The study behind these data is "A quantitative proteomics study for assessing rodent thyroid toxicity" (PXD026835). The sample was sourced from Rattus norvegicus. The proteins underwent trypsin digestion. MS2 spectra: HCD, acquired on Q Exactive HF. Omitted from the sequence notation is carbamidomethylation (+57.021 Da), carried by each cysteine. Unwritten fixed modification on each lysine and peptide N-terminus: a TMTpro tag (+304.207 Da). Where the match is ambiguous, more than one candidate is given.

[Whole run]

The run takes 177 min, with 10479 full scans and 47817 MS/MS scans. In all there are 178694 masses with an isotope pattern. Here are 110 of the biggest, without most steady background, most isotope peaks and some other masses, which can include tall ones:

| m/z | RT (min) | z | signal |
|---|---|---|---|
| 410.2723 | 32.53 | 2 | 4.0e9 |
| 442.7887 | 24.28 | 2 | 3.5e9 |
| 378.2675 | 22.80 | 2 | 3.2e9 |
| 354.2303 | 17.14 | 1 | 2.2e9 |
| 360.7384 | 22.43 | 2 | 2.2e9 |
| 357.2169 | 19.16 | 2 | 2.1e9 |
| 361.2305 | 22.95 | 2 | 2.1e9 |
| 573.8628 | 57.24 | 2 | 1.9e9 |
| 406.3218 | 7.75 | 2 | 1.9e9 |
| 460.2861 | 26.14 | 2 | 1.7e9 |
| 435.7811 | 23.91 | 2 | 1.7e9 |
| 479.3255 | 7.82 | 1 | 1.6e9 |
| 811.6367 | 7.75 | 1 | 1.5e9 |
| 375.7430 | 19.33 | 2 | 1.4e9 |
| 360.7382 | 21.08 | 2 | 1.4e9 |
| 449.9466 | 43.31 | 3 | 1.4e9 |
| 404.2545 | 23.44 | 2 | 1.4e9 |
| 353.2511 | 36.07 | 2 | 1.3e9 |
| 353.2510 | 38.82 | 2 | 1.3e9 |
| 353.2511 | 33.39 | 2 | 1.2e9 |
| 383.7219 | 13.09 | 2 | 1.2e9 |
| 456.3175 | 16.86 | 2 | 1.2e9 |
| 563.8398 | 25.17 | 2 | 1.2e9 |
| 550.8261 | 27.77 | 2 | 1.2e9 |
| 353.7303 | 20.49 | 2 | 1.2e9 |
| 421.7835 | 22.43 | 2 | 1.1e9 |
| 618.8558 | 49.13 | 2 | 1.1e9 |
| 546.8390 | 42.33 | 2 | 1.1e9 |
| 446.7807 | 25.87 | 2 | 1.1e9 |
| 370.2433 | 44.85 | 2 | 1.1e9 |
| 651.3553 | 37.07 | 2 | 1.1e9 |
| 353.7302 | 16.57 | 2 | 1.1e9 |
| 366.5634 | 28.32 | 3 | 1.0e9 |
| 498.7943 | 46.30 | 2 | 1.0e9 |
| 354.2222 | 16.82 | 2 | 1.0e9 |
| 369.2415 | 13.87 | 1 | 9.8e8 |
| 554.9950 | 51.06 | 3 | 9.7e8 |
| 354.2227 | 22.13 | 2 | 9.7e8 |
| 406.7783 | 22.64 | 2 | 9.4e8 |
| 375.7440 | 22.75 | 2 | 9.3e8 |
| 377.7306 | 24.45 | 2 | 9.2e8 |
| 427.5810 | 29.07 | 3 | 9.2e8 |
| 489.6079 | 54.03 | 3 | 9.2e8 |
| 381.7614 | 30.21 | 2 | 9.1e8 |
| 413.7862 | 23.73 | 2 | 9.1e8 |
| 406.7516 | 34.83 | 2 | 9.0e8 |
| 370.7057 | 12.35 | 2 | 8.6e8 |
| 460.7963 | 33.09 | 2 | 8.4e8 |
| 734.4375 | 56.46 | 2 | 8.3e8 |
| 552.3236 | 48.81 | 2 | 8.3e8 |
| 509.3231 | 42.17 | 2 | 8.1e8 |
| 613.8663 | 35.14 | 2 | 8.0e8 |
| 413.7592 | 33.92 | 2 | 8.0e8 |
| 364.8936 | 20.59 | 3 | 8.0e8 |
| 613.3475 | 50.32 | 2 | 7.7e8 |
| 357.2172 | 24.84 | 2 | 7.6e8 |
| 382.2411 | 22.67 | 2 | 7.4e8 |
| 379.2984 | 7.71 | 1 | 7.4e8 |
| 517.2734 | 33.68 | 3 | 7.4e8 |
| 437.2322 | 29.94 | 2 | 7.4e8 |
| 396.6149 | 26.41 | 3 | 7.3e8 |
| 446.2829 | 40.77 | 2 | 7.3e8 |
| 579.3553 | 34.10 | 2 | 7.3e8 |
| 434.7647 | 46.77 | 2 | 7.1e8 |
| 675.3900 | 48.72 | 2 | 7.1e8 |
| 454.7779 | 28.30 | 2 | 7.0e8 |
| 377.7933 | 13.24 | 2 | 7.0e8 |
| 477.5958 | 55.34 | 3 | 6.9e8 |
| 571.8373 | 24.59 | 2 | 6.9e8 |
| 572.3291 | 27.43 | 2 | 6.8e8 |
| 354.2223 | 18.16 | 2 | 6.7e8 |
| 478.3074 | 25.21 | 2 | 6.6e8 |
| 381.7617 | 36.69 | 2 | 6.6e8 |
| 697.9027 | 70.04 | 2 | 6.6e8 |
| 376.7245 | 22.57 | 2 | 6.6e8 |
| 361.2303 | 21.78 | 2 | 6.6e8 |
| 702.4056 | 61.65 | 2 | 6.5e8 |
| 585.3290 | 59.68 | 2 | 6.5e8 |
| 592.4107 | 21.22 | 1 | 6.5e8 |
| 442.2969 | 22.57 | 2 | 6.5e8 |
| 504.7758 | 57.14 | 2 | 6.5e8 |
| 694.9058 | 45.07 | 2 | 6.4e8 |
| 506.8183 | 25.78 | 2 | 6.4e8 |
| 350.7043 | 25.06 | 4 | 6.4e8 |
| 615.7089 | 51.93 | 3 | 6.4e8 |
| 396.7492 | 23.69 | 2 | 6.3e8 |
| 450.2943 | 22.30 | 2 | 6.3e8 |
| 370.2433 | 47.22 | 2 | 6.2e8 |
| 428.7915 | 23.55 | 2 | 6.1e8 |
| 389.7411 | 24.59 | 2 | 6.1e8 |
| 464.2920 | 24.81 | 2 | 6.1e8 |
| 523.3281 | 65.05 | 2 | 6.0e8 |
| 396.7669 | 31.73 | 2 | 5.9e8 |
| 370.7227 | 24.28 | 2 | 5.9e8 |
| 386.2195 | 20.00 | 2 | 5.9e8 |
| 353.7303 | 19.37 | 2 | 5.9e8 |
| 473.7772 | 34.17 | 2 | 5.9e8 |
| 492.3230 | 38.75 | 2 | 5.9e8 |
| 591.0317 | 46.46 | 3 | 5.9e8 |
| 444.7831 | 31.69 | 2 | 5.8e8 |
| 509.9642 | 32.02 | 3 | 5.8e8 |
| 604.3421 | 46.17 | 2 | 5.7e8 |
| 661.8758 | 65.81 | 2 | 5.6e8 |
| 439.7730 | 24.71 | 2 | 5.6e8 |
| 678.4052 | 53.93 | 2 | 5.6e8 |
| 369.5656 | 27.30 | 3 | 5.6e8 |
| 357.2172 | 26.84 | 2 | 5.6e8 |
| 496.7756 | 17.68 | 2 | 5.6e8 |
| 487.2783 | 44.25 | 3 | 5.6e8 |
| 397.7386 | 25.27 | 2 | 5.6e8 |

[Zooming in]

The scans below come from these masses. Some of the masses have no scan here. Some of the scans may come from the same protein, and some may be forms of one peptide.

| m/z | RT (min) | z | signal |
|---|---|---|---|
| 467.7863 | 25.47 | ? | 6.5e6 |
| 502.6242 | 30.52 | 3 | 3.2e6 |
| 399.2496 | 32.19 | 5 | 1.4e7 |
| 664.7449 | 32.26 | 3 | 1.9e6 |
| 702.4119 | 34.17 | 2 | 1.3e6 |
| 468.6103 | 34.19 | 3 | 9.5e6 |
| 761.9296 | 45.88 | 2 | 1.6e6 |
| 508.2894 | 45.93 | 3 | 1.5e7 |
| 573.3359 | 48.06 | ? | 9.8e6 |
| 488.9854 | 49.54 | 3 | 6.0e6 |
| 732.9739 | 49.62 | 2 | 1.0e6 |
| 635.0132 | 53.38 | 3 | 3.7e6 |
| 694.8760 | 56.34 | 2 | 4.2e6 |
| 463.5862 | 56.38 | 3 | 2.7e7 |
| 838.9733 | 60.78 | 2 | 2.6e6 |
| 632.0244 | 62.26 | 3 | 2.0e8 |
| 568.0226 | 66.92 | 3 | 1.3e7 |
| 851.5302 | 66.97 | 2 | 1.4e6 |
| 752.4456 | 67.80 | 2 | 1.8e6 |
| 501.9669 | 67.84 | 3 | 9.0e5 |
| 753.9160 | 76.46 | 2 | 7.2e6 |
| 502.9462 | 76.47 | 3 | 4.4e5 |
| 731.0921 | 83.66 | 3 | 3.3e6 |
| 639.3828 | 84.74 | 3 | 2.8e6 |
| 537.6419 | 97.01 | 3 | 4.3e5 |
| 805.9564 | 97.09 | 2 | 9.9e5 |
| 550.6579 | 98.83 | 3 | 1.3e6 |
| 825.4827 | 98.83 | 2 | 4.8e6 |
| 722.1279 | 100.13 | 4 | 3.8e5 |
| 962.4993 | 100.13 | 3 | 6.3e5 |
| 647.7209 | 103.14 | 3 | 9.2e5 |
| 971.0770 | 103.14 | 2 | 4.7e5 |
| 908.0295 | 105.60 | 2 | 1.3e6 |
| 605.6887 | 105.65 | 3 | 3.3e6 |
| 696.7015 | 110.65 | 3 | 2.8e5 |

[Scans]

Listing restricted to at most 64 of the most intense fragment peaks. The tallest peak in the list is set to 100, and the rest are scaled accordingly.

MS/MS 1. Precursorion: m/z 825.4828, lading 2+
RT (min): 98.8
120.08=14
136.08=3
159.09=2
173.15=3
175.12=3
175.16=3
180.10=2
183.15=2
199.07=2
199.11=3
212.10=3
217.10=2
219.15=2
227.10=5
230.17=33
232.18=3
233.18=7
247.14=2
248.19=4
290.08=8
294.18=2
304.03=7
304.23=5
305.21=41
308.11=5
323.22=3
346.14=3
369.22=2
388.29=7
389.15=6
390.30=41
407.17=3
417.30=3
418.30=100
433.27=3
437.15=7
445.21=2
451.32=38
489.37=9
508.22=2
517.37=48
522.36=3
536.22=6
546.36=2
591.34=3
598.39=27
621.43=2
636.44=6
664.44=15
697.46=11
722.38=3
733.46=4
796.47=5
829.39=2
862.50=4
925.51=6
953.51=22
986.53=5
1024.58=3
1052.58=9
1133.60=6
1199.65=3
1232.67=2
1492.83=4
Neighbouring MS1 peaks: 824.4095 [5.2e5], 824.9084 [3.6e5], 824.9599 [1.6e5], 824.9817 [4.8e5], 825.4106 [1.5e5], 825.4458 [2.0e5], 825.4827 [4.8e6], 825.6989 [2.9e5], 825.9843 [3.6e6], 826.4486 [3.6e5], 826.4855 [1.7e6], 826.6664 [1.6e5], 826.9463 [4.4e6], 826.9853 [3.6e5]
Peptide candidates:
* LVFCEVFK, 99%
From: Glutamine synthetase (Glul, P09606)
Fragment matches: 120.08 = imm. F; 219.15 = int(VF-CO); 247.14 = int(VF); 290.08 = int(CE); 305.21 = cleaved tag; 308.11 = int(FC); 389.15 = int(CEV); 390.30 = a1; 407.17 = int(VFC); 418.30 = b1; 437.15 = int(FCE); 451.32 = y1; 489.37 = a2; 517.37 = b2; 536.22 = int(VFCE); 598.39 = y2; 636.44 = a3; 664.44 = b3; 697.46 = y3; 925.51 = a5; 953.51 = b5; 986.53 = y5; 1024.58 = a6; 1052.58 = b6; 1133.60 = y6; 1199.65 = b7; 1232.67 = y7

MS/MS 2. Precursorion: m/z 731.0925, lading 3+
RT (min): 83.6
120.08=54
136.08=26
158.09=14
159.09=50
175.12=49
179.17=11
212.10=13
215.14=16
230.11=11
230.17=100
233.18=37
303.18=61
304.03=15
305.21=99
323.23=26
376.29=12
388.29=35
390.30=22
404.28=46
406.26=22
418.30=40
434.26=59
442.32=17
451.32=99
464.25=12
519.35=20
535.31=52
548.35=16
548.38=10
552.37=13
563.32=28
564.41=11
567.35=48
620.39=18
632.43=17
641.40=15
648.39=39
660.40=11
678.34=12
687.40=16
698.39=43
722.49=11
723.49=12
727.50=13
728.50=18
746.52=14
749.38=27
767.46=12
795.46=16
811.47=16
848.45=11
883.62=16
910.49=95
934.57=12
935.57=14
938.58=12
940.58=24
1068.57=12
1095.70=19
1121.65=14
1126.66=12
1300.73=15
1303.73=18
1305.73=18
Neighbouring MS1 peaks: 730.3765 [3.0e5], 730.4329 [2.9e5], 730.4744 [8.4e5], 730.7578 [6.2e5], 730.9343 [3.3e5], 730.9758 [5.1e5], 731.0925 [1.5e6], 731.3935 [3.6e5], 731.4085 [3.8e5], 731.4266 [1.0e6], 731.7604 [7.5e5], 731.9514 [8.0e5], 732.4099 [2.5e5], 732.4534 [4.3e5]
Peptide candidates:
* ETLFDWPDKK, 99%
From: Cysteine dioxygenase type 1 (Cdo1, P21816)
Fragment matches: 120.08 = imm. F; 159.09 = imm. W; 305.21 = cleaved tag; 406.26 = a1; 434.26 = b1; 442.32 = y2²⁺; 451.32 = y1; 535.31 = b2; 548.35 = y4²⁺; 620.39 = a3; 641.40 = y5²⁺; 648.39 = b3; 767.46 = a4; 795.46 = b4; 883.62 = y2; 910.49 = b5; 1095.70 = y4

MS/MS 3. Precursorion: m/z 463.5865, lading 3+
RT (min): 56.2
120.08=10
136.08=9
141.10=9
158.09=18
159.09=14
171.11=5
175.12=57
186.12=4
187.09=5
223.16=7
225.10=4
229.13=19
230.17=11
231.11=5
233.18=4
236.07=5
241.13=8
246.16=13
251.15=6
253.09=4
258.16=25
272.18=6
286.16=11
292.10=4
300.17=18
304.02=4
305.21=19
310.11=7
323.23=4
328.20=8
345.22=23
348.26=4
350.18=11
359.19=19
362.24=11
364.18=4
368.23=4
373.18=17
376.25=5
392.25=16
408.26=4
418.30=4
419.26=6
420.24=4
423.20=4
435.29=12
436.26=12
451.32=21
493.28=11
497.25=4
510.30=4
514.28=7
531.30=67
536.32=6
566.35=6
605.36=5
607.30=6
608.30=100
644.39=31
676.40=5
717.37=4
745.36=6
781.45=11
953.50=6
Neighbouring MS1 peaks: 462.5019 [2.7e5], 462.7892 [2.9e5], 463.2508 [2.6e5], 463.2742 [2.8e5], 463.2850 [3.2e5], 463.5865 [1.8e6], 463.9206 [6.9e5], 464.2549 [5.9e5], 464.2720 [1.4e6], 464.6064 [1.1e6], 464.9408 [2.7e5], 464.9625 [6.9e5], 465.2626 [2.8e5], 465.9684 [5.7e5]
Peptide candidates:
* MGDHLWVAR, 99%
From: Glutamine synthetase (Glul, P09606)
Fragment matches: 158.09 = y1-NH3; 159.09 = imm. W; 171.11 = int(VA); 175.12 = y1; 223.16 = int(HL-CO); 225.10 = int(DH-CO); 229.13 = y2-NH3; 246.16 = y2; 251.15 = int(HL); 253.09 = int(DH); 258.16 = int(WV-CO); 272.18 = int(LW-CO); 286.16 = int(WV); 300.17 = int(LW); 305.21 = cleaved tag; 310.11 = int(GDH); 328.20 = y3-NH3; 345.22 = y3; 364.18 = b4-H2O²⁺; 373.18 = b4²⁺; 408.26 = a1; 423.20 = int(GDHL); 436.26 = b1; 493.28 = b2; 514.28 = y4-NH3; 531.30 = y4; 608.30 = b3; 644.39 = y5; 717.37 = a4; 745.36 = b4; 781.45 = y6; 953.50 = y8

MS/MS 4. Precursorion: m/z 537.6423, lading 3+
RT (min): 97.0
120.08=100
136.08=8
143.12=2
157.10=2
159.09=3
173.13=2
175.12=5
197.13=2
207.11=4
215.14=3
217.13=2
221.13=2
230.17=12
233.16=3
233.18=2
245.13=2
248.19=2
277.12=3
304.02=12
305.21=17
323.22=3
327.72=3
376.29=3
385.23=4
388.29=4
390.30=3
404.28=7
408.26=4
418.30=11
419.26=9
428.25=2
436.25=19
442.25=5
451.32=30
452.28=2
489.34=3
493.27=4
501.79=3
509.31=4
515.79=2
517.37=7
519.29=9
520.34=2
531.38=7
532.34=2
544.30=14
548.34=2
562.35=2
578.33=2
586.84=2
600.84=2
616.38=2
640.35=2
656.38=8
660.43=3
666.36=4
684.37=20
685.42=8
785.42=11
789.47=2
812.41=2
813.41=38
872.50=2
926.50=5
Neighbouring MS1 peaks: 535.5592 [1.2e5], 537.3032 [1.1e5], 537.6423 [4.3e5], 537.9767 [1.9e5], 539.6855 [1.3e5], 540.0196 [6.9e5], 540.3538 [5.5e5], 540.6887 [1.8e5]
Peptide candidates:
* MTFELFSK, 95%
From: Glutathione S-transferase omega-1 (Gsto1, Q9Z339)
Fragment matches: 120.08 = imm. F; 277.12 = int(FE); 305.21 = cleaved tag; 408.26 = a1; 436.25 = b1; 451.32 = y1; 509.31 = a2; 519.29 = b2-H2O; 520.34 = y2-H2O; 656.38 = a3; 666.36 = b3-H2O; 684.37 = b3; 685.42 = y3; 785.42 = a4; 813.41 = b4; 926.50 = b5

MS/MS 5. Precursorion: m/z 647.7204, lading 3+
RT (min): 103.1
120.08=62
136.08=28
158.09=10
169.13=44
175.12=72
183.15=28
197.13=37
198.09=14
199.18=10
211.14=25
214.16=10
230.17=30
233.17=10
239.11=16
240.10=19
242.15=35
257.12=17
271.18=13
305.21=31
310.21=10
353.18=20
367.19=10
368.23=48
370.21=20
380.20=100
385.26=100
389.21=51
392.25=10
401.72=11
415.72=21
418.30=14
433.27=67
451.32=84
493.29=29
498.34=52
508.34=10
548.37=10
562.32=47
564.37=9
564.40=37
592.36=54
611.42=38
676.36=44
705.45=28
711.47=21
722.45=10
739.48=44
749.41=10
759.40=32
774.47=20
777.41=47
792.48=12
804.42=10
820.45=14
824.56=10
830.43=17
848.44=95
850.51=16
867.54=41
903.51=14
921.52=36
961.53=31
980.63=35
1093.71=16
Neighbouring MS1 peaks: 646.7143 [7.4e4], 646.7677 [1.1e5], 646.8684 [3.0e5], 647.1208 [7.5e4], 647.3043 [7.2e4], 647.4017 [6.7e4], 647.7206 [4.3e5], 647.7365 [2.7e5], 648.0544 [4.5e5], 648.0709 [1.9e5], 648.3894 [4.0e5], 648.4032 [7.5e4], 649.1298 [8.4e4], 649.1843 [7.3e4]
Peptide candidates:
* QENTAILQQLLPLR, 99%
From: Neurolysin, mitochondrial (Nln, P42676)
Fragment matches: 158.09 = y1-NH3; 175.12 = y1; 183.15 = int(LP-CO); 211.14 = int(LP); 214.16 = int(LQ-CO); 242.15 = int(LQ); 257.12 = int(QQ); 271.18 = y2-NH3; 305.21 = cleaved tag; 368.23 = y3-NH3; 370.21 = int(LQQ); 385.26 = y3; 433.27 = b1; 498.34 = y4; 562.32 = b2; 611.42 = y5; 676.36 = b3; 722.45 = y6-NH3; 739.48 = y6; 749.41 = a4; 759.40 = b4-H2O; 777.41 = b4; 820.45 = a5; 830.43 = b5-H2O; 848.44 = b5; 850.51 = y7-NH3; 867.54 = y7; 961.53 = b6; 980.63 = y8; 1093.71 = y9

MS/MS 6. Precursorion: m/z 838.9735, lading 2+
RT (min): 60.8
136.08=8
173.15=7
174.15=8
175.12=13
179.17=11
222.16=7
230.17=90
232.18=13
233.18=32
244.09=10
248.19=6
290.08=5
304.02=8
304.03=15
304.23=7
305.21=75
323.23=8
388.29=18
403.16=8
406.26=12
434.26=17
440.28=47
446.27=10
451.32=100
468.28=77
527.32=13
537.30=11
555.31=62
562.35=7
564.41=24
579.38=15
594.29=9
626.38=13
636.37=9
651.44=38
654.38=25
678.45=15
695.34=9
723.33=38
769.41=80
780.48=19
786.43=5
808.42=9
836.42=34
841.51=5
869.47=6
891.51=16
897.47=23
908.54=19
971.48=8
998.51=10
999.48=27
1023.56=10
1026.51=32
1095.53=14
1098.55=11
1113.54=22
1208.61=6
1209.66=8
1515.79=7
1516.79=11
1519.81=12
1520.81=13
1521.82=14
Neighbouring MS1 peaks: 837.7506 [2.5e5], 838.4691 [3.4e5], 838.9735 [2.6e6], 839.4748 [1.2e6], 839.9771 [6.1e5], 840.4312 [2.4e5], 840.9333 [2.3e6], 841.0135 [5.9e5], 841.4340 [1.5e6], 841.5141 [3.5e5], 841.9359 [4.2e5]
Peptide candidates:
* YSVDQESLK, 99%
From: Neurolysin, mitochondrial (Nln, P42676)
Fragment matches: 136.08 = imm. Y; 244.09 = int(DQ); 305.21 = cleaved tag; 440.28 = a1; 451.32 = y1; 468.28 = b1; 527.32 = a2; 537.30 = b2-H2O; 555.31 = b2; 564.41 = y2; 626.38 = a3; 636.37 = b3-H2O; 651.44 = y3; 654.38 = b3; 769.41 = b4; 780.48 = y4; 869.47 = a5; 891.51 = y5-NH3; 897.47 = b5; 908.54 = y5; 998.51 = a6; 1023.56 = y6; 1026.51 = b6; 1095.53 = b7-H2O; 1113.54 = b7; 1208.61 = b8-H2O; 1209.66 = y8

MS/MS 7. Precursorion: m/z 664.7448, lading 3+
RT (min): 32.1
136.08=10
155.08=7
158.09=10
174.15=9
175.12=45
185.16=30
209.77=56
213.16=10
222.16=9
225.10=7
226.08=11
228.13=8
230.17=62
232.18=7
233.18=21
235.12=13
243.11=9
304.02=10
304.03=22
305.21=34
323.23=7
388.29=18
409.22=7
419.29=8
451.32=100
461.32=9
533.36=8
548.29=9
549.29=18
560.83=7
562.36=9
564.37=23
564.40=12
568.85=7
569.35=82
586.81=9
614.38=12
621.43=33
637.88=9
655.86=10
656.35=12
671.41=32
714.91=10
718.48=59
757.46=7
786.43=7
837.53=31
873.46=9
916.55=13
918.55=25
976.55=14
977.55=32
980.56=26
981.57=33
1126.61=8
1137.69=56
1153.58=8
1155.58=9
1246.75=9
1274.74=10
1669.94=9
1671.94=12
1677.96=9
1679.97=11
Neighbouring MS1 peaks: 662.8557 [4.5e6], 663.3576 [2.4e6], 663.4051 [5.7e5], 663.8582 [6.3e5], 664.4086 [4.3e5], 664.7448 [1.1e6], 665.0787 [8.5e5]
Peptide candidates:
* RKEDHPGIK, 99%
From: Glutathione S-transferase omega-1 (Gsto1, Q9Z339)
Fragment matches: 305.21 = cleaved tag; 451.32 = y1; 461.32 = b1; 560.83 = b4-NH3²⁺; 564.40 = y2; 569.35 = b4²⁺; 621.43 = y3; 637.88 = b5²⁺; 714.91 = b7²⁺; 718.48 = y4; 757.46 = y8-H2O²⁺; 1137.69 = b4; 1246.75 = a5; 1274.74 = b5

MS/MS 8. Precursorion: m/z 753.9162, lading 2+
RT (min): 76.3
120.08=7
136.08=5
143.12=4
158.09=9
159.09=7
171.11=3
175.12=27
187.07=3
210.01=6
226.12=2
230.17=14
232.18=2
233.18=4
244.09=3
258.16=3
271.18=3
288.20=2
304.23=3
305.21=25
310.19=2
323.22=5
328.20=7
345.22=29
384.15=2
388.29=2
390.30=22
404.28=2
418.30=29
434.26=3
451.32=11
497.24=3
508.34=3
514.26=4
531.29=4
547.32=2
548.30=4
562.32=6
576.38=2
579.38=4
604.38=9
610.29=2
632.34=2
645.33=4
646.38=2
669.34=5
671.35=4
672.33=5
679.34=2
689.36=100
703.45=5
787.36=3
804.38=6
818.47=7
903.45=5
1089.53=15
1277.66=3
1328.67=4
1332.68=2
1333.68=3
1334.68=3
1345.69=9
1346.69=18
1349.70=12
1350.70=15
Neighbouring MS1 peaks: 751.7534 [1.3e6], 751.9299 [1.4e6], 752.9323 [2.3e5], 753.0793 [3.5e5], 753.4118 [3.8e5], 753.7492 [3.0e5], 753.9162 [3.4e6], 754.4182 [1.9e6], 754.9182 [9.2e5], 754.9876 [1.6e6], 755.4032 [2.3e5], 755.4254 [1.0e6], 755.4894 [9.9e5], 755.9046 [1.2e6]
Peptide candidates:
* IWVDGTGEGLR, 99%
From: Glutamine synthetase (Glul, P09606)
Fragment matches: 143.12 = int(GL-CO); 158.09 = y1-NH3; 159.09 = imm. W; 171.11 = int(GL); 175.12 = y1; 187.07 = int(GE); 244.09 = int(GEG); 271.18 = y2-NH3; 288.20 = y2; 305.21 = cleaved tag; 328.20 = y3-NH3; 345.22 = y3; 390.30 = a1; 418.30 = b1; 514.26 = y5-NH3; 531.29 = y5; 576.38 = a2; 604.38 = b2; 632.34 = y6; 671.35 = y7-H2O; 672.33 = y7-NH3; 689.36 = y7; 703.45 = b3; 787.36 = y8-NH3; 804.38 = y8; 818.47 = b4; 903.45 = y9; 1089.53 = y10

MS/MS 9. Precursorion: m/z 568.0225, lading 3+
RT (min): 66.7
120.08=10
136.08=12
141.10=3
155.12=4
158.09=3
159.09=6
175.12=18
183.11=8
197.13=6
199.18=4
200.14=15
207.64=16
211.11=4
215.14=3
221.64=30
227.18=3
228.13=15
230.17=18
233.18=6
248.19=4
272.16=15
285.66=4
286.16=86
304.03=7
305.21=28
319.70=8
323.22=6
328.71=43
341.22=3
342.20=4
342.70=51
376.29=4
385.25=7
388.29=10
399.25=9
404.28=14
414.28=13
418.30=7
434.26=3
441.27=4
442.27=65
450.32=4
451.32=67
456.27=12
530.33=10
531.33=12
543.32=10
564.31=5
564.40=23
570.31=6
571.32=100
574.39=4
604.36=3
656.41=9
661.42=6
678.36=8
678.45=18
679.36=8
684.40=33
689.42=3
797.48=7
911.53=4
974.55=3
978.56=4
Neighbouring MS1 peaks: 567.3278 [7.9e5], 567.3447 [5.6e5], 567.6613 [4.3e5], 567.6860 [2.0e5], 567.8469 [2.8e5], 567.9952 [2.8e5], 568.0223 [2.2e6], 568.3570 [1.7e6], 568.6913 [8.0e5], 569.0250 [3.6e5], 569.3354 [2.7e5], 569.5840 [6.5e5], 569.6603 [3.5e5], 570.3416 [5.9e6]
Peptide candidates:
* HEIININLK, 99%
From: Glutathione S-transferase omega-1 (Gsto1, Q9Z339) (or a close relative)
Fragment matches: 199.18 = int(II-CO); 200.14 = int(IN-CO); 221.64 = b1²⁺; 227.18 = int(II); 228.13 = int(IN); 286.16 = b2²⁺; 305.21 = cleaved tag; 341.22 = int(IIN); 342.70 = b3²⁺; 399.25 = b4²⁺; 414.28 = a1; 442.27 = b1; 451.32 = y1; 456.27 = b5²⁺; 543.32 = a2; 564.40 = y2; 571.32 = b2; 656.41 = a3; 661.42 = y3-NH3; 678.45 = y3; 684.40 = b3; 797.48 = b4; 911.53 = b5

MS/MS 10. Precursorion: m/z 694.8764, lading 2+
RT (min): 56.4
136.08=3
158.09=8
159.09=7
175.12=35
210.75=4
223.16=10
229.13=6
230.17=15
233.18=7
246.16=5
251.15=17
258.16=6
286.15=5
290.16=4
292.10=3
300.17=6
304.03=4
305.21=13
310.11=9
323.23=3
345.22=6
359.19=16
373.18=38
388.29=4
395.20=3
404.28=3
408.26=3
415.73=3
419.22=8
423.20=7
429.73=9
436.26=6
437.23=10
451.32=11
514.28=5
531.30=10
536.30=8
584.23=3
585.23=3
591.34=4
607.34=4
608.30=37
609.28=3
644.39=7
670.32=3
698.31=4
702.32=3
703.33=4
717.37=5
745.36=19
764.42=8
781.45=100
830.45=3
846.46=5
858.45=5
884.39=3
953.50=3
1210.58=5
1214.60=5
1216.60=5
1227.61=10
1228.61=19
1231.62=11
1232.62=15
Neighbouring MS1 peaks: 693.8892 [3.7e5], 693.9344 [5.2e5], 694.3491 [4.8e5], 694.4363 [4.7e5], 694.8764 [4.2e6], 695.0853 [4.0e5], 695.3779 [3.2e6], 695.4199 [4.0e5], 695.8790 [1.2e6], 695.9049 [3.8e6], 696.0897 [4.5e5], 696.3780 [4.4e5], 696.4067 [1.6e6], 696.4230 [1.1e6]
Same neutral mass as scan 3, in a different charge state and at about the same time. Recurring here: that scan's b4²⁺, y1, y2, y3, y4, y5, y6 and y8.
Peptide candidates:
* MGDHLWVAR, 99%
From: Glutamine synthetase (Glul, P09606)
Fragment matches: 158.09 = y1-NH3; 159.09 = imm. W; 175.12 = y1; 223.16 = int(HL-CO); 229.13 = y2-NH3; 246.16 = y2; 251.15 = int(HL); 258.16 = int(WV-CO); 286.15 = int(WV); 300.17 = int(LW); 305.21 = cleaved tag; 310.11 = int(GDH); 345.22 = y3; 373.18 = b4²⁺; 408.26 = a1; 423.20 = int(GDHL); 429.73 = b5²⁺; 436.26 = b1; 437.23 = int(HLW); 514.28 = y4-NH3; 531.30 = y4; 536.30 = int(HLWV); 608.30 = b3; 644.39 = y5; 717.37 = a4; 745.36 = b4; 764.42 = y6-NH3; 781.45 = y6; 830.45 = a5; 858.45 = b5; 953.50 = y8

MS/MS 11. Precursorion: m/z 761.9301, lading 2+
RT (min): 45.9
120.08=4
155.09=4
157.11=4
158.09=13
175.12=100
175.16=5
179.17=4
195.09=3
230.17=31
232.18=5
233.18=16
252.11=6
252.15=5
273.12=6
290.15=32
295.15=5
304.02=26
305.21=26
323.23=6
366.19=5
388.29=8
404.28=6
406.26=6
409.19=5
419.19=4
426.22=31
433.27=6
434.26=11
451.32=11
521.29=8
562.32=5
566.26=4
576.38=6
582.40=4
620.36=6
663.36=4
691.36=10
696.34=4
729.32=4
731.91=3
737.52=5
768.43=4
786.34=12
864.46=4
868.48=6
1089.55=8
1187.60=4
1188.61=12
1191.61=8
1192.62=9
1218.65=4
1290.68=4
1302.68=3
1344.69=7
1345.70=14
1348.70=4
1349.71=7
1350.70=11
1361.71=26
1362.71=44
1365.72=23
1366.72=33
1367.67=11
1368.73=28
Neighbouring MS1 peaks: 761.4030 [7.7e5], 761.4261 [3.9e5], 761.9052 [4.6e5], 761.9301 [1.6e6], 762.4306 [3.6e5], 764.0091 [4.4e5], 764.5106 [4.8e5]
Peptide candidates:
* KGYFEDR, 99%
From: Glutamine synthetase (Glul, P09606)
Fragment matches: 120.08 = imm. F; 157.11 = y1-H2O; 158.09 = y1-NH3; 175.12 = y1; 273.12 = y2-NH3; 290.15 = y2; 305.21 = cleaved tag; 419.19 = y3; 566.26 = y4; 729.32 = y5; 737.52 = b1; 786.34 = y6

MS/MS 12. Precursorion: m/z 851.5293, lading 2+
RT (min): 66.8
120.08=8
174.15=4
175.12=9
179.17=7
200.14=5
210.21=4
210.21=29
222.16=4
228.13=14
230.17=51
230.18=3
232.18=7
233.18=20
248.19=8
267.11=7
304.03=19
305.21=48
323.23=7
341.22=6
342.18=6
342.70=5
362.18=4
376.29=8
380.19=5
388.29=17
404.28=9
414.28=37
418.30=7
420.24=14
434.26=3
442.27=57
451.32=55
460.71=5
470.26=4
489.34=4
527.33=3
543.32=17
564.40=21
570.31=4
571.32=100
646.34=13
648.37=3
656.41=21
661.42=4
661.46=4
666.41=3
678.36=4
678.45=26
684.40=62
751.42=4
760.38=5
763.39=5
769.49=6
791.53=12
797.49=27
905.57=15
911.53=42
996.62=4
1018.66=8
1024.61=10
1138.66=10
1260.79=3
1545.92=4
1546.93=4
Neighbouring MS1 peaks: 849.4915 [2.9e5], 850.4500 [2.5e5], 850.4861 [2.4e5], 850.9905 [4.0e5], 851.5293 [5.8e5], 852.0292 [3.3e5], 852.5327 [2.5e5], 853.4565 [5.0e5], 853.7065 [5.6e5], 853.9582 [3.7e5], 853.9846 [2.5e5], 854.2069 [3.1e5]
Same neutral mass as scan 9, in a different charge state and at about the same time. Recurring here: that scan's b1, b2, b3, b4, b5, y1, y2 and y3.
Peptide candidates:
* HEIININLK, 99%
From: Glutathione S-transferase omega-1 (Gsto1, Q9Z339) (or a close relative)
Fragment matches: 200.14 = int(IN-CO); 228.13 = int(IN); 305.21 = cleaved tag; 341.22 = int(IIN); 342.18 = int(NIN); 414.28 = a1; 442.27 = b1; 451.32 = y1; 470.26 = int(EIIN); 543.32 = a2; 564.40 = y2; 571.32 = b2; 656.41 = a3; 661.42 = y3-NH3; 678.45 = y3; 684.40 = b3; 769.49 = a4; 791.53 = y4; 797.49 = b4; 905.57 = y5; 911.53 = b5; 996.62 = a6; 1018.66 = y6; 1024.61 = b6; 1138.66 = b7; 1260.79 = y8

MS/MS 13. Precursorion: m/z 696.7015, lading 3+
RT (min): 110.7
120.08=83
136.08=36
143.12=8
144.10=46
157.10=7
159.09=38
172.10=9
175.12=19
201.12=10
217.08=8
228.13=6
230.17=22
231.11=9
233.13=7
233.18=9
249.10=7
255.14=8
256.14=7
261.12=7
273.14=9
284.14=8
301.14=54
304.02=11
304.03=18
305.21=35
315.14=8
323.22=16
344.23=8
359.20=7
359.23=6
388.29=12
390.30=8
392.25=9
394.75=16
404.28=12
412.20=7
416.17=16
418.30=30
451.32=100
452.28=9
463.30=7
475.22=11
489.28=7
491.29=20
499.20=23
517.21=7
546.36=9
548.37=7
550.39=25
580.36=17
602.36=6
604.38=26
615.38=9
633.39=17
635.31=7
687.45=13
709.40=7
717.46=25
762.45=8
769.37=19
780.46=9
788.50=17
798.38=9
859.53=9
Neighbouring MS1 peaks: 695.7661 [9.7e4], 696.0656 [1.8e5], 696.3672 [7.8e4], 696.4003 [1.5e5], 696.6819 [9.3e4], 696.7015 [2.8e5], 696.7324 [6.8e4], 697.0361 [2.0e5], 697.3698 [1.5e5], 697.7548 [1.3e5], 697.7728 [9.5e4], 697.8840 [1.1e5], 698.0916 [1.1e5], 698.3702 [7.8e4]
Peptide candidates:
* IQSFPWQVYFESPR, 99%
From: Complement C1s subcomponent (C1s, Q6P6T1)
Fragment matches: 120.08 = imm. F; 136.08 = imm. Y; 159.09 = imm. W; 175.12 = y1; 255.14 = y2-NH3; 305.21 = cleaved tag; 359.20 = y3; 390.30 = a1; 412.20 = int(PWQ); 418.30 = b1; 546.36 = b2; 615.38 = b3-H2O; 633.39 = b3; 635.31 = y5; 762.45 = b4-H2O; 780.46 = b4; 798.38 = y6

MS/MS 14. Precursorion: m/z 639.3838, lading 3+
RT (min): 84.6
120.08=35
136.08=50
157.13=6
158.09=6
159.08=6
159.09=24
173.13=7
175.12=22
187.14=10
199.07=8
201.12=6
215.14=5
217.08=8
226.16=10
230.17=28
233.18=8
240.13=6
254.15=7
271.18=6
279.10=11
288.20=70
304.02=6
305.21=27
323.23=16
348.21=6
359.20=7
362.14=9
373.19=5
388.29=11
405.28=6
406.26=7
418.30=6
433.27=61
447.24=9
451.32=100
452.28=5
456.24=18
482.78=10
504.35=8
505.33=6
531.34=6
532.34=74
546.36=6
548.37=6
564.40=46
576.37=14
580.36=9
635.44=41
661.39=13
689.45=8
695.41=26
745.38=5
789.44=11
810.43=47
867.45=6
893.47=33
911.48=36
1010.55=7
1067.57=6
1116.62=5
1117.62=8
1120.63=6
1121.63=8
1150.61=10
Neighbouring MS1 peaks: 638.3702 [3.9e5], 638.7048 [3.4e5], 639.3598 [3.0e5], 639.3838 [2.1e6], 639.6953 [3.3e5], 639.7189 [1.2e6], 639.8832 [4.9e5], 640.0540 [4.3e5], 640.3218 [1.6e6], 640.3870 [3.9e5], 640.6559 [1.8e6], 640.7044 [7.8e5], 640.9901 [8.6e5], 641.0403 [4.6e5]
Peptide candidates:
* QVYDTVGTIALK, 99%
From: Neurolysin, mitochondrial (Nln, P42676)
Fragment matches: 136.08 = imm. Y; 159.08 = int(GT); 173.13 = int(TV-CO); 187.14 = int(TI-CO); 199.07 = int(DT-H2O); 201.12 = int(TV); 215.14 = int(TI); 217.08 = int(DT); 279.10 = int(YD); 305.21 = cleaved tag; 405.28 = a1; 433.27 = b1; 451.32 = y1; 504.35 = a2; 532.34 = b2; 564.40 = y2; 635.44 = y3; 695.41 = b3; 810.43 = b4; 893.47 = b5-H2O; 911.48 = b5; 1010.55 = b6; 1067.57 = b7; 1150.61 = b8-H2O

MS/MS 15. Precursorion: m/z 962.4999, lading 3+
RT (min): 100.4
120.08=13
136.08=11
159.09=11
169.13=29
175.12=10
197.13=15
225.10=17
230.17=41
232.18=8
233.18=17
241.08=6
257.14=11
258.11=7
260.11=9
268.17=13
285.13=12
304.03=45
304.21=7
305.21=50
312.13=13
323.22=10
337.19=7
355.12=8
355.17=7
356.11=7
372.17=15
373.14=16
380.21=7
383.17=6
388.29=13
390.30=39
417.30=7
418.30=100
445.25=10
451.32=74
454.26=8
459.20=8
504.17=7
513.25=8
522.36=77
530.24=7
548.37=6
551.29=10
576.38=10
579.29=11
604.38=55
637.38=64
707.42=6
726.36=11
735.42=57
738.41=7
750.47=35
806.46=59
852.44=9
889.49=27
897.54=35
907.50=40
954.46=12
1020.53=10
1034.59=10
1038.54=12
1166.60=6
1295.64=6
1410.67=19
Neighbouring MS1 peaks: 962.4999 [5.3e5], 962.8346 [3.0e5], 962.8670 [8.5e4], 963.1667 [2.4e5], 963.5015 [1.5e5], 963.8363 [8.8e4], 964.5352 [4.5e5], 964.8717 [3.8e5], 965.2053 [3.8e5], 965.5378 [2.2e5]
Peptide candidates:
* LWMATMQEDPVASSHFIDAK, 99%
From: Glutathione S-transferase omega-1 (Gsto1, Q9Z339)
Fragment matches: 120.08 = imm. F; 159.09 = imm. W; 169.13 = int(PV-CO); 197.13 = int(PV); 225.10 = int(SH); 257.14 = int(HF-CO); 258.11 = int(QE); 260.11 = int(MQ); 268.17 = int(PVA); 285.13 = int(HF); 305.21 = cleaved tag; 312.13 = int(SSH); 355.12 = int(QED-H2O); 372.17 = int(SHF); 373.14 = int(QED); 383.17 = int(ASSH); 390.30 = a1; 418.30 = b1; 451.32 = y1; 459.20 = int(SSHF); 504.17 = int(MQED); 513.25 = int(HFID); 522.36 = y2; 576.38 = a2; 579.29 = int(PVASSH); 604.38 = b2; 637.38 = y3; 707.42 = a3; 735.42 = b3; 738.41 = y11²⁺; 750.47 = y4; 806.46 = b4; 889.49 = b5-H2O; 897.54 = y5; 907.50 = b5; 1020.53 = b6-H2O; 1034.59 = y6; 1038.54 = b6; 1166.60 = b7; 1295.64 = b8; 1410.67 = b9

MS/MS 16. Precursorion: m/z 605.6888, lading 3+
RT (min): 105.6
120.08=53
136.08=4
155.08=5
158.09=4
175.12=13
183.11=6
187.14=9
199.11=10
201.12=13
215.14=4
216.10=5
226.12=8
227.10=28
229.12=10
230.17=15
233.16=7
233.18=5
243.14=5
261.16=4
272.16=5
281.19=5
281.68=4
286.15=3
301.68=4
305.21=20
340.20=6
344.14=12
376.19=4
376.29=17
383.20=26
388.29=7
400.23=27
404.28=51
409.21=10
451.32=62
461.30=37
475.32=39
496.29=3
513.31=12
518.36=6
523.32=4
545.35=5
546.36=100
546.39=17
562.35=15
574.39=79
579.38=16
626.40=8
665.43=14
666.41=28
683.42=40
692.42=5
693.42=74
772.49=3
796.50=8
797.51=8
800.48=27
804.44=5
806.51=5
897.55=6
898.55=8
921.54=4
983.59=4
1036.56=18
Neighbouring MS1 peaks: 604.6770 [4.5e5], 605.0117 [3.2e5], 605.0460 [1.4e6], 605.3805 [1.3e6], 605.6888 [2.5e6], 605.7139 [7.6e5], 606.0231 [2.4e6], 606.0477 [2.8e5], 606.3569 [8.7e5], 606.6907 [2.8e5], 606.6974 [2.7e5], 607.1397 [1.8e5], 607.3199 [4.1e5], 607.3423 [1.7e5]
Peptide candidates:
* VAAFLDDLSQK, 99%
From: Neurolysin, mitochondrial (Nln, P42676)
Fragment matches: 120.08 = imm. F; 183.11 = int(LS-H2O); 201.12 = int(LS); 216.10 = int(SQ); 229.12 = int(LD); 233.16 = int(FL-CO); 261.16 = int(FL); 281.68 = y2-NH3²⁺; 305.21 = cleaved tag; 344.14 = int(LDD); 376.19 = int(FLD); 376.29 = a1; 404.28 = b1; 451.32 = y1; 475.32 = b2; 518.36 = a3; 546.36 = b3; 562.35 = y2-NH3; 579.38 = y2; 665.43 = a4; 666.41 = y3; 693.42 = b4; 806.51 = b5; 921.54 = b6; 1036.56 = b7

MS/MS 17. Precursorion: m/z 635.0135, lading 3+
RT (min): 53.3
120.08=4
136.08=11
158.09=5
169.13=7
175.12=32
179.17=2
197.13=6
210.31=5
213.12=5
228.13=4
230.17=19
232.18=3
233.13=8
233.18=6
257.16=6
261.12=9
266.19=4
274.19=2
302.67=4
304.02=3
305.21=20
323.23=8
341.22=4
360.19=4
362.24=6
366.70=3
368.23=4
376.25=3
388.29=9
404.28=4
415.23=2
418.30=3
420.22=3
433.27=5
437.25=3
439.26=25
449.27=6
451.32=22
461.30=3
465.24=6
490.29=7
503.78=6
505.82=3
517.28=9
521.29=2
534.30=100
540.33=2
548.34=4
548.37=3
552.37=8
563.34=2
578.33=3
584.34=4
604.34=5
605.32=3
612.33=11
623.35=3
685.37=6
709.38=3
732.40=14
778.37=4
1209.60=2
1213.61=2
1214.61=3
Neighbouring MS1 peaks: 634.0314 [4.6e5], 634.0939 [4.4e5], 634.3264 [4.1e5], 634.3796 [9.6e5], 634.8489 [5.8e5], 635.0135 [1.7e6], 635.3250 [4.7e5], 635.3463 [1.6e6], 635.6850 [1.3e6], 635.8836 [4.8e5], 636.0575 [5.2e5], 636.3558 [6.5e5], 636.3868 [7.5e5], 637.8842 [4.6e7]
Peptide candidates:
* CLKDEDPYVR, 99%
From: AP-2 complex subunit beta (Ap2b1, P62944) (or a close relative)
Fragment matches: 136.08 = imm. Y; 158.09 = y1-NH3; 175.12 = y1; 257.16 = y2-NH3; 274.19 = y2; 305.21 = cleaved tag; 360.19 = int(PYV); 420.22 = y3-NH3; 437.25 = y3; 465.24 = b1; 505.82 = b3²⁺; 517.28 = y4-NH3; 534.30 = y4; 563.34 = b4²⁺; 578.33 = b2; 685.37 = b6²⁺; 778.37 = y6

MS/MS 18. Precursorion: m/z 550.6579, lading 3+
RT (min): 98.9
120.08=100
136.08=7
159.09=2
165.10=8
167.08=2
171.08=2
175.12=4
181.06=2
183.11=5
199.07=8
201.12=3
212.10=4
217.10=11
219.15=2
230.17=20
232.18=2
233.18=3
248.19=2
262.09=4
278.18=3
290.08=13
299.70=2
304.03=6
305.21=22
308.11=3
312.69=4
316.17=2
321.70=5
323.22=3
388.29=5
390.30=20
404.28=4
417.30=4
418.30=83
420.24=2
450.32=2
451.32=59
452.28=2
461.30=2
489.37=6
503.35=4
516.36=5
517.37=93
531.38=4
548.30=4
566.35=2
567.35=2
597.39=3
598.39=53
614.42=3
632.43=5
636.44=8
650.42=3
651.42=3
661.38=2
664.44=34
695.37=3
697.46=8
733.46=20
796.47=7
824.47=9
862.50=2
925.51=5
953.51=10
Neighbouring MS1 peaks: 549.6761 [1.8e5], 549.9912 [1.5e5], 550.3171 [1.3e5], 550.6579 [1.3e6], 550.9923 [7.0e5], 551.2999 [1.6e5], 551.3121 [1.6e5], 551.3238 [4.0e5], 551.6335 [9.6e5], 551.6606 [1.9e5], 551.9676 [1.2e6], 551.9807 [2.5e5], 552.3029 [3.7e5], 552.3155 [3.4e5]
Same neutral mass as scan 1, at another charge and at about the same time. The peaks in common include scan 1's b1, b2, b3, b5, y1, y2 and y3.
Peptide candidates:
* LVFCEVFK, 99%
From: Glutamine synthetase (Glul, P09606)
Fragment matches: 120.08 = imm. F; 262.09 = int(CE-CO); 290.08 = int(CE); 299.70 = y2²⁺; 305.21 = cleaved tag; 308.11 = int(FC); 390.30 = a1; 418.30 = b1; 451.32 = y1; 489.37 = a2; 517.37 = b2; 598.39 = y2; 636.44 = a3; 664.44 = b3; 697.46 = y3; 796.47 = a4; 824.47 = b4; 925.51 = a5; 953.51 = b5

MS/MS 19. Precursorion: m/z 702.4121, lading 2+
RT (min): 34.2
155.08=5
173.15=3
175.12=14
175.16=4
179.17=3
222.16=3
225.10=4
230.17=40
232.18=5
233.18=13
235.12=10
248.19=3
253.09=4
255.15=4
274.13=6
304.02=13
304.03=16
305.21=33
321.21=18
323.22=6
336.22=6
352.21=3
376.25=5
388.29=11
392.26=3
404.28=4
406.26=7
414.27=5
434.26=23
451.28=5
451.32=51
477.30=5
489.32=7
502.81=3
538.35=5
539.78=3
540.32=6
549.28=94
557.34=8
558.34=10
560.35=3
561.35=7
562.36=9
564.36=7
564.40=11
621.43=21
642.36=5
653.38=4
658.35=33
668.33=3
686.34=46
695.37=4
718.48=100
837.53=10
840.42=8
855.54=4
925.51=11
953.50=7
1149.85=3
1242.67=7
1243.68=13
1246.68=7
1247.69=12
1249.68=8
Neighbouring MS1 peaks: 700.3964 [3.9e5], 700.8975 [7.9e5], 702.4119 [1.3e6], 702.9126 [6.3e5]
Against scan 7, this peptide measures about 588.40 Da lighter. The peaks in common include that scan's y1, y2, y3 and y4. Shifted by that mass: that scan's b4 to 549.28 (b2 here), b5 to 686.34 (b3 here).
Peptide candidates:
* EDHPGIK, 99%
From: Glutathione S-transferase omega-1 (Gsto1, Q9Z339)
Fragment matches: 155.08 = int(PG); 225.10 = int(DH-CO); 235.12 = int(HP); 253.09 = int(DH); 305.21 = cleaved tag; 406.26 = a1; 434.26 = b1; 451.32 = y1; 549.28 = b2; 564.40 = y2; 621.43 = y3; 658.35 = a3; 668.33 = b3-H2O; 686.34 = b3; 718.48 = y4; 840.42 = b5; 855.54 = y5; 925.51 = a6; 953.50 = b6

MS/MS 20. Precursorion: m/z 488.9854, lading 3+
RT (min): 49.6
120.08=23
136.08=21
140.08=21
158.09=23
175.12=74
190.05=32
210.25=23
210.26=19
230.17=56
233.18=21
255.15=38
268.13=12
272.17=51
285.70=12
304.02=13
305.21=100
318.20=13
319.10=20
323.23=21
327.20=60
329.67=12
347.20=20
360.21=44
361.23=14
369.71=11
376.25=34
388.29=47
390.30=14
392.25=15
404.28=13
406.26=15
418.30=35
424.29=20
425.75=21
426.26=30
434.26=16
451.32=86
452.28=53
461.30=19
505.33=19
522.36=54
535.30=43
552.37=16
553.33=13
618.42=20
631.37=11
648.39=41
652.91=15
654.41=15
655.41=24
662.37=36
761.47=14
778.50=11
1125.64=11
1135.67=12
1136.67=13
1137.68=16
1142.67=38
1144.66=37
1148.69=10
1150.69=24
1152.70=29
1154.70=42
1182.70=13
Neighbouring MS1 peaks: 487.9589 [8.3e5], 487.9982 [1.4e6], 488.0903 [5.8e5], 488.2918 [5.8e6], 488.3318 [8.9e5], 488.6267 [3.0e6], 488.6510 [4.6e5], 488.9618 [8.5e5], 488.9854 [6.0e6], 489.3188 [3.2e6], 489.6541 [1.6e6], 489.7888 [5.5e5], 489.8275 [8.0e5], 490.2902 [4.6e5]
Peptide candidates:
* TELLKPR, 99%
From: Cysteine dioxygenase type 1 (Cdo1, P21816)
Fragment matches: 158.09 = y1-NH3; 175.12 = y1; 255.15 = y2-NH3; 272.17 = y2; 305.21 = cleaved tag; 406.26 = b1; 535.30 = b2; 648.39 = b3; 761.47 = b4

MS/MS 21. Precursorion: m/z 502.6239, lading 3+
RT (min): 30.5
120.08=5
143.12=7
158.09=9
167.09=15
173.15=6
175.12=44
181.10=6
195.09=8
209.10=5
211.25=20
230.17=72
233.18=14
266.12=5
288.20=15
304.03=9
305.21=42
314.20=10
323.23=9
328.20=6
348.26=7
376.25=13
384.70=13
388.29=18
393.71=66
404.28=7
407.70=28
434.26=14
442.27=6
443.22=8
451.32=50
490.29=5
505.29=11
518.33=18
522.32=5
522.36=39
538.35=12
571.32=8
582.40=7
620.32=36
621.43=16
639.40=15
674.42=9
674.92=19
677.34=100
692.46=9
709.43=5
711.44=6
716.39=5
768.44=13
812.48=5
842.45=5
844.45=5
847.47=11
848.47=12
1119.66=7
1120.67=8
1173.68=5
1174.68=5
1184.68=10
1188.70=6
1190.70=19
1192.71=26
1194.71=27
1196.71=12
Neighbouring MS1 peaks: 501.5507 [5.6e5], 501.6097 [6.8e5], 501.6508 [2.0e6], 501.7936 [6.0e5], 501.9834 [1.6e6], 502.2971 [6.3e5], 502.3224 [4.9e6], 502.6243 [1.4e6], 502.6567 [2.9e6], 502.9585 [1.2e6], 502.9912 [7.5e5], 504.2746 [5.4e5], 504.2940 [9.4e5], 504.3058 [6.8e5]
Peptide candidates:
* AEDGHAVAK, 99%
From: Lamin B2 (Lmnb2, A0ABK0L756)
Fragment matches: 266.12 = int(GHA); 305.21 = cleaved tag; 348.26 = a1; 376.25 = b1; 407.70 = b5²⁺; 443.22 = b6²⁺; 451.32 = y1; 505.29 = b2; 522.36 = y2; 620.32 = b3; 621.43 = y3; 677.34 = b4; 692.46 = y4

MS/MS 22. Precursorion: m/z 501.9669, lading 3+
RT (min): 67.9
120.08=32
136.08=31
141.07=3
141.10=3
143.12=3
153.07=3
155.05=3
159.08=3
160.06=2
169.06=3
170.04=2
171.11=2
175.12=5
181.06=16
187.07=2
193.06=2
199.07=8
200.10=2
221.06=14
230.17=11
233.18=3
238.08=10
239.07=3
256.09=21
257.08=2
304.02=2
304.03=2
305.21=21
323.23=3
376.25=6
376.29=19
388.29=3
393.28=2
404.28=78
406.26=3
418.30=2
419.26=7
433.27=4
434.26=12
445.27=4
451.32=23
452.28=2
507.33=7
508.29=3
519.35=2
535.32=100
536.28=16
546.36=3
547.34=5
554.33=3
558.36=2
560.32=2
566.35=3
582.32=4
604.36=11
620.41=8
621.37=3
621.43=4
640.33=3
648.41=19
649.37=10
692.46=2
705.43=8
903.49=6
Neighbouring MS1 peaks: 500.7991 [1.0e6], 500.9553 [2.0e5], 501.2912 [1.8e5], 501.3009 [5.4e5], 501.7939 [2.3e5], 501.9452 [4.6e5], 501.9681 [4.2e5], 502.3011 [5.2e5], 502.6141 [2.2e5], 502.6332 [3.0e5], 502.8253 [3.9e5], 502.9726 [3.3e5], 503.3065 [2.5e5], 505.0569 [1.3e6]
Peptide candidates:
* ACLYAGIK, 99%
From: Glutamine synthetase (Glul, P09606)
Fragment matches: 136.08 = imm. Y; 305.21 = cleaved tag; 376.25 = b1; 451.32 = y1; 508.29 = a2; 536.28 = b2; 621.37 = a3; 621.43 = y3; 649.37 = b3; 692.46 = y4

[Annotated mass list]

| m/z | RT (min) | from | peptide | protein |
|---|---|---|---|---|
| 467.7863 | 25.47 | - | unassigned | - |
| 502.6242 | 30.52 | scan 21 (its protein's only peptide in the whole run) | AEDGHAVAK | Lmnb2 (rests on one peptide) |
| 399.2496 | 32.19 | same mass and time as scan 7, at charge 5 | RKEDHPGIK | Gsto1 |
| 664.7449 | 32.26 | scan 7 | RKEDHPGIK | Gsto1 |
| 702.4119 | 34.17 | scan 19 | EDHPGIK | Gsto1 |
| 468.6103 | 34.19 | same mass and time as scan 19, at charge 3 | EDHPGIK | Gsto1 |
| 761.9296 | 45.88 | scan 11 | KGYFEDR | Glul |
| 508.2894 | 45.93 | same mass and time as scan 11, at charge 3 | KGYFEDR | Glul |
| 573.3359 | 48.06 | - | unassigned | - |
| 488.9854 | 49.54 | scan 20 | TELLKPR | Cdo1 |
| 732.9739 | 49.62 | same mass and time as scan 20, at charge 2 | TELLKPR | Cdo1 |
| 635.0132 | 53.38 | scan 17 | CLKDEDPYVR | Ap2b1 (or a close relative) |
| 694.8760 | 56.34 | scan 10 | MGDHLWVAR | Glul |
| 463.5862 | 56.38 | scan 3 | MGDHLWVAR | Glul |
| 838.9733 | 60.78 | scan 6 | YSVDQESLK | Nln |
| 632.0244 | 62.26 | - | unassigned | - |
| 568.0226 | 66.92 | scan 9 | HEIININLK | Gsto1 (or a close relative) |
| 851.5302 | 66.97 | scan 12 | HEIININLK | Gsto1 (or a close relative) |
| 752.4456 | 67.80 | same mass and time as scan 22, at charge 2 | ACLYAGIK | Glul |
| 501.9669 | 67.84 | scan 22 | ACLYAGIK | Glul |
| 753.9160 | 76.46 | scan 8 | IWVDGTGEGLR | Glul |
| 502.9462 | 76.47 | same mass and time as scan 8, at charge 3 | IWVDGTGEGLR | Glul |
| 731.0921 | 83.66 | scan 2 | ETLFDWPDKK | Cdo1 |
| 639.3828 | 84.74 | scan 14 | QVYDTVGTIALK | Nln |
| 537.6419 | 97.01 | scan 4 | MTFELFSK | Gsto1 |
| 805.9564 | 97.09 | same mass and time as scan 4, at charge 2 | MTFELFSK | Gsto1 |
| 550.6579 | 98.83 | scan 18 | LVFCEVFK | Glul |
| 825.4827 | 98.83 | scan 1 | LVFCEVFK | Glul |
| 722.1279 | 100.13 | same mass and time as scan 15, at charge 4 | LWMATMQEDPVASSHFIDAK | Gsto1 |
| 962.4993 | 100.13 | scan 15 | LWMATMQEDPVASSHFIDAK | Gsto1 |
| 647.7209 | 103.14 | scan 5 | QENTAILQQLLPLR | Nln |
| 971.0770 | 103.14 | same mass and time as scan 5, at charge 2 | QENTAILQQLLPLR | Nln |
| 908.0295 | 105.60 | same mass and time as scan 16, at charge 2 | VAAFLDDLSQK | Nln |
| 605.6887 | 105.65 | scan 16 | VAAFLDDLSQK | Nln |
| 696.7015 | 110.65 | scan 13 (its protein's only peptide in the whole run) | IQSFPWQVYFESPR | C1s (rests on one peptide) |

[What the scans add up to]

- Scans 1, 3, 8, 10, 11, 18 and 22: 5 peptides of Glutamine synthetase (Glul, P09606). These scans cover residues 31-41, 96-103, 182-189, 214-222 and 334-340 of its 373 residues.
- Scans 2 and 20: 2 peptides of Cysteine dioxygenase type 1 (Cdo1, P21816). These scans cover residues 4-10 and 104-113 of its 200 residues.
- Scans 4, 7, 9, 12, 15 and 19: 5 peptides of Glutathione S-transferase omega-1 (Gsto1, Q9Z339). These scans cover residues 49-57, 115-122, 135-143 and 201-220 of its 241 residues. 1 of the peptides could also come from a close relative.
- Scans 5, 6, 14 and 16: 4 peptides of Neurolysin, mitochondrial (Nln, P42676). These scans cover residues 70-81, 274-287, 315-325 and 373-381 of its 704 residues.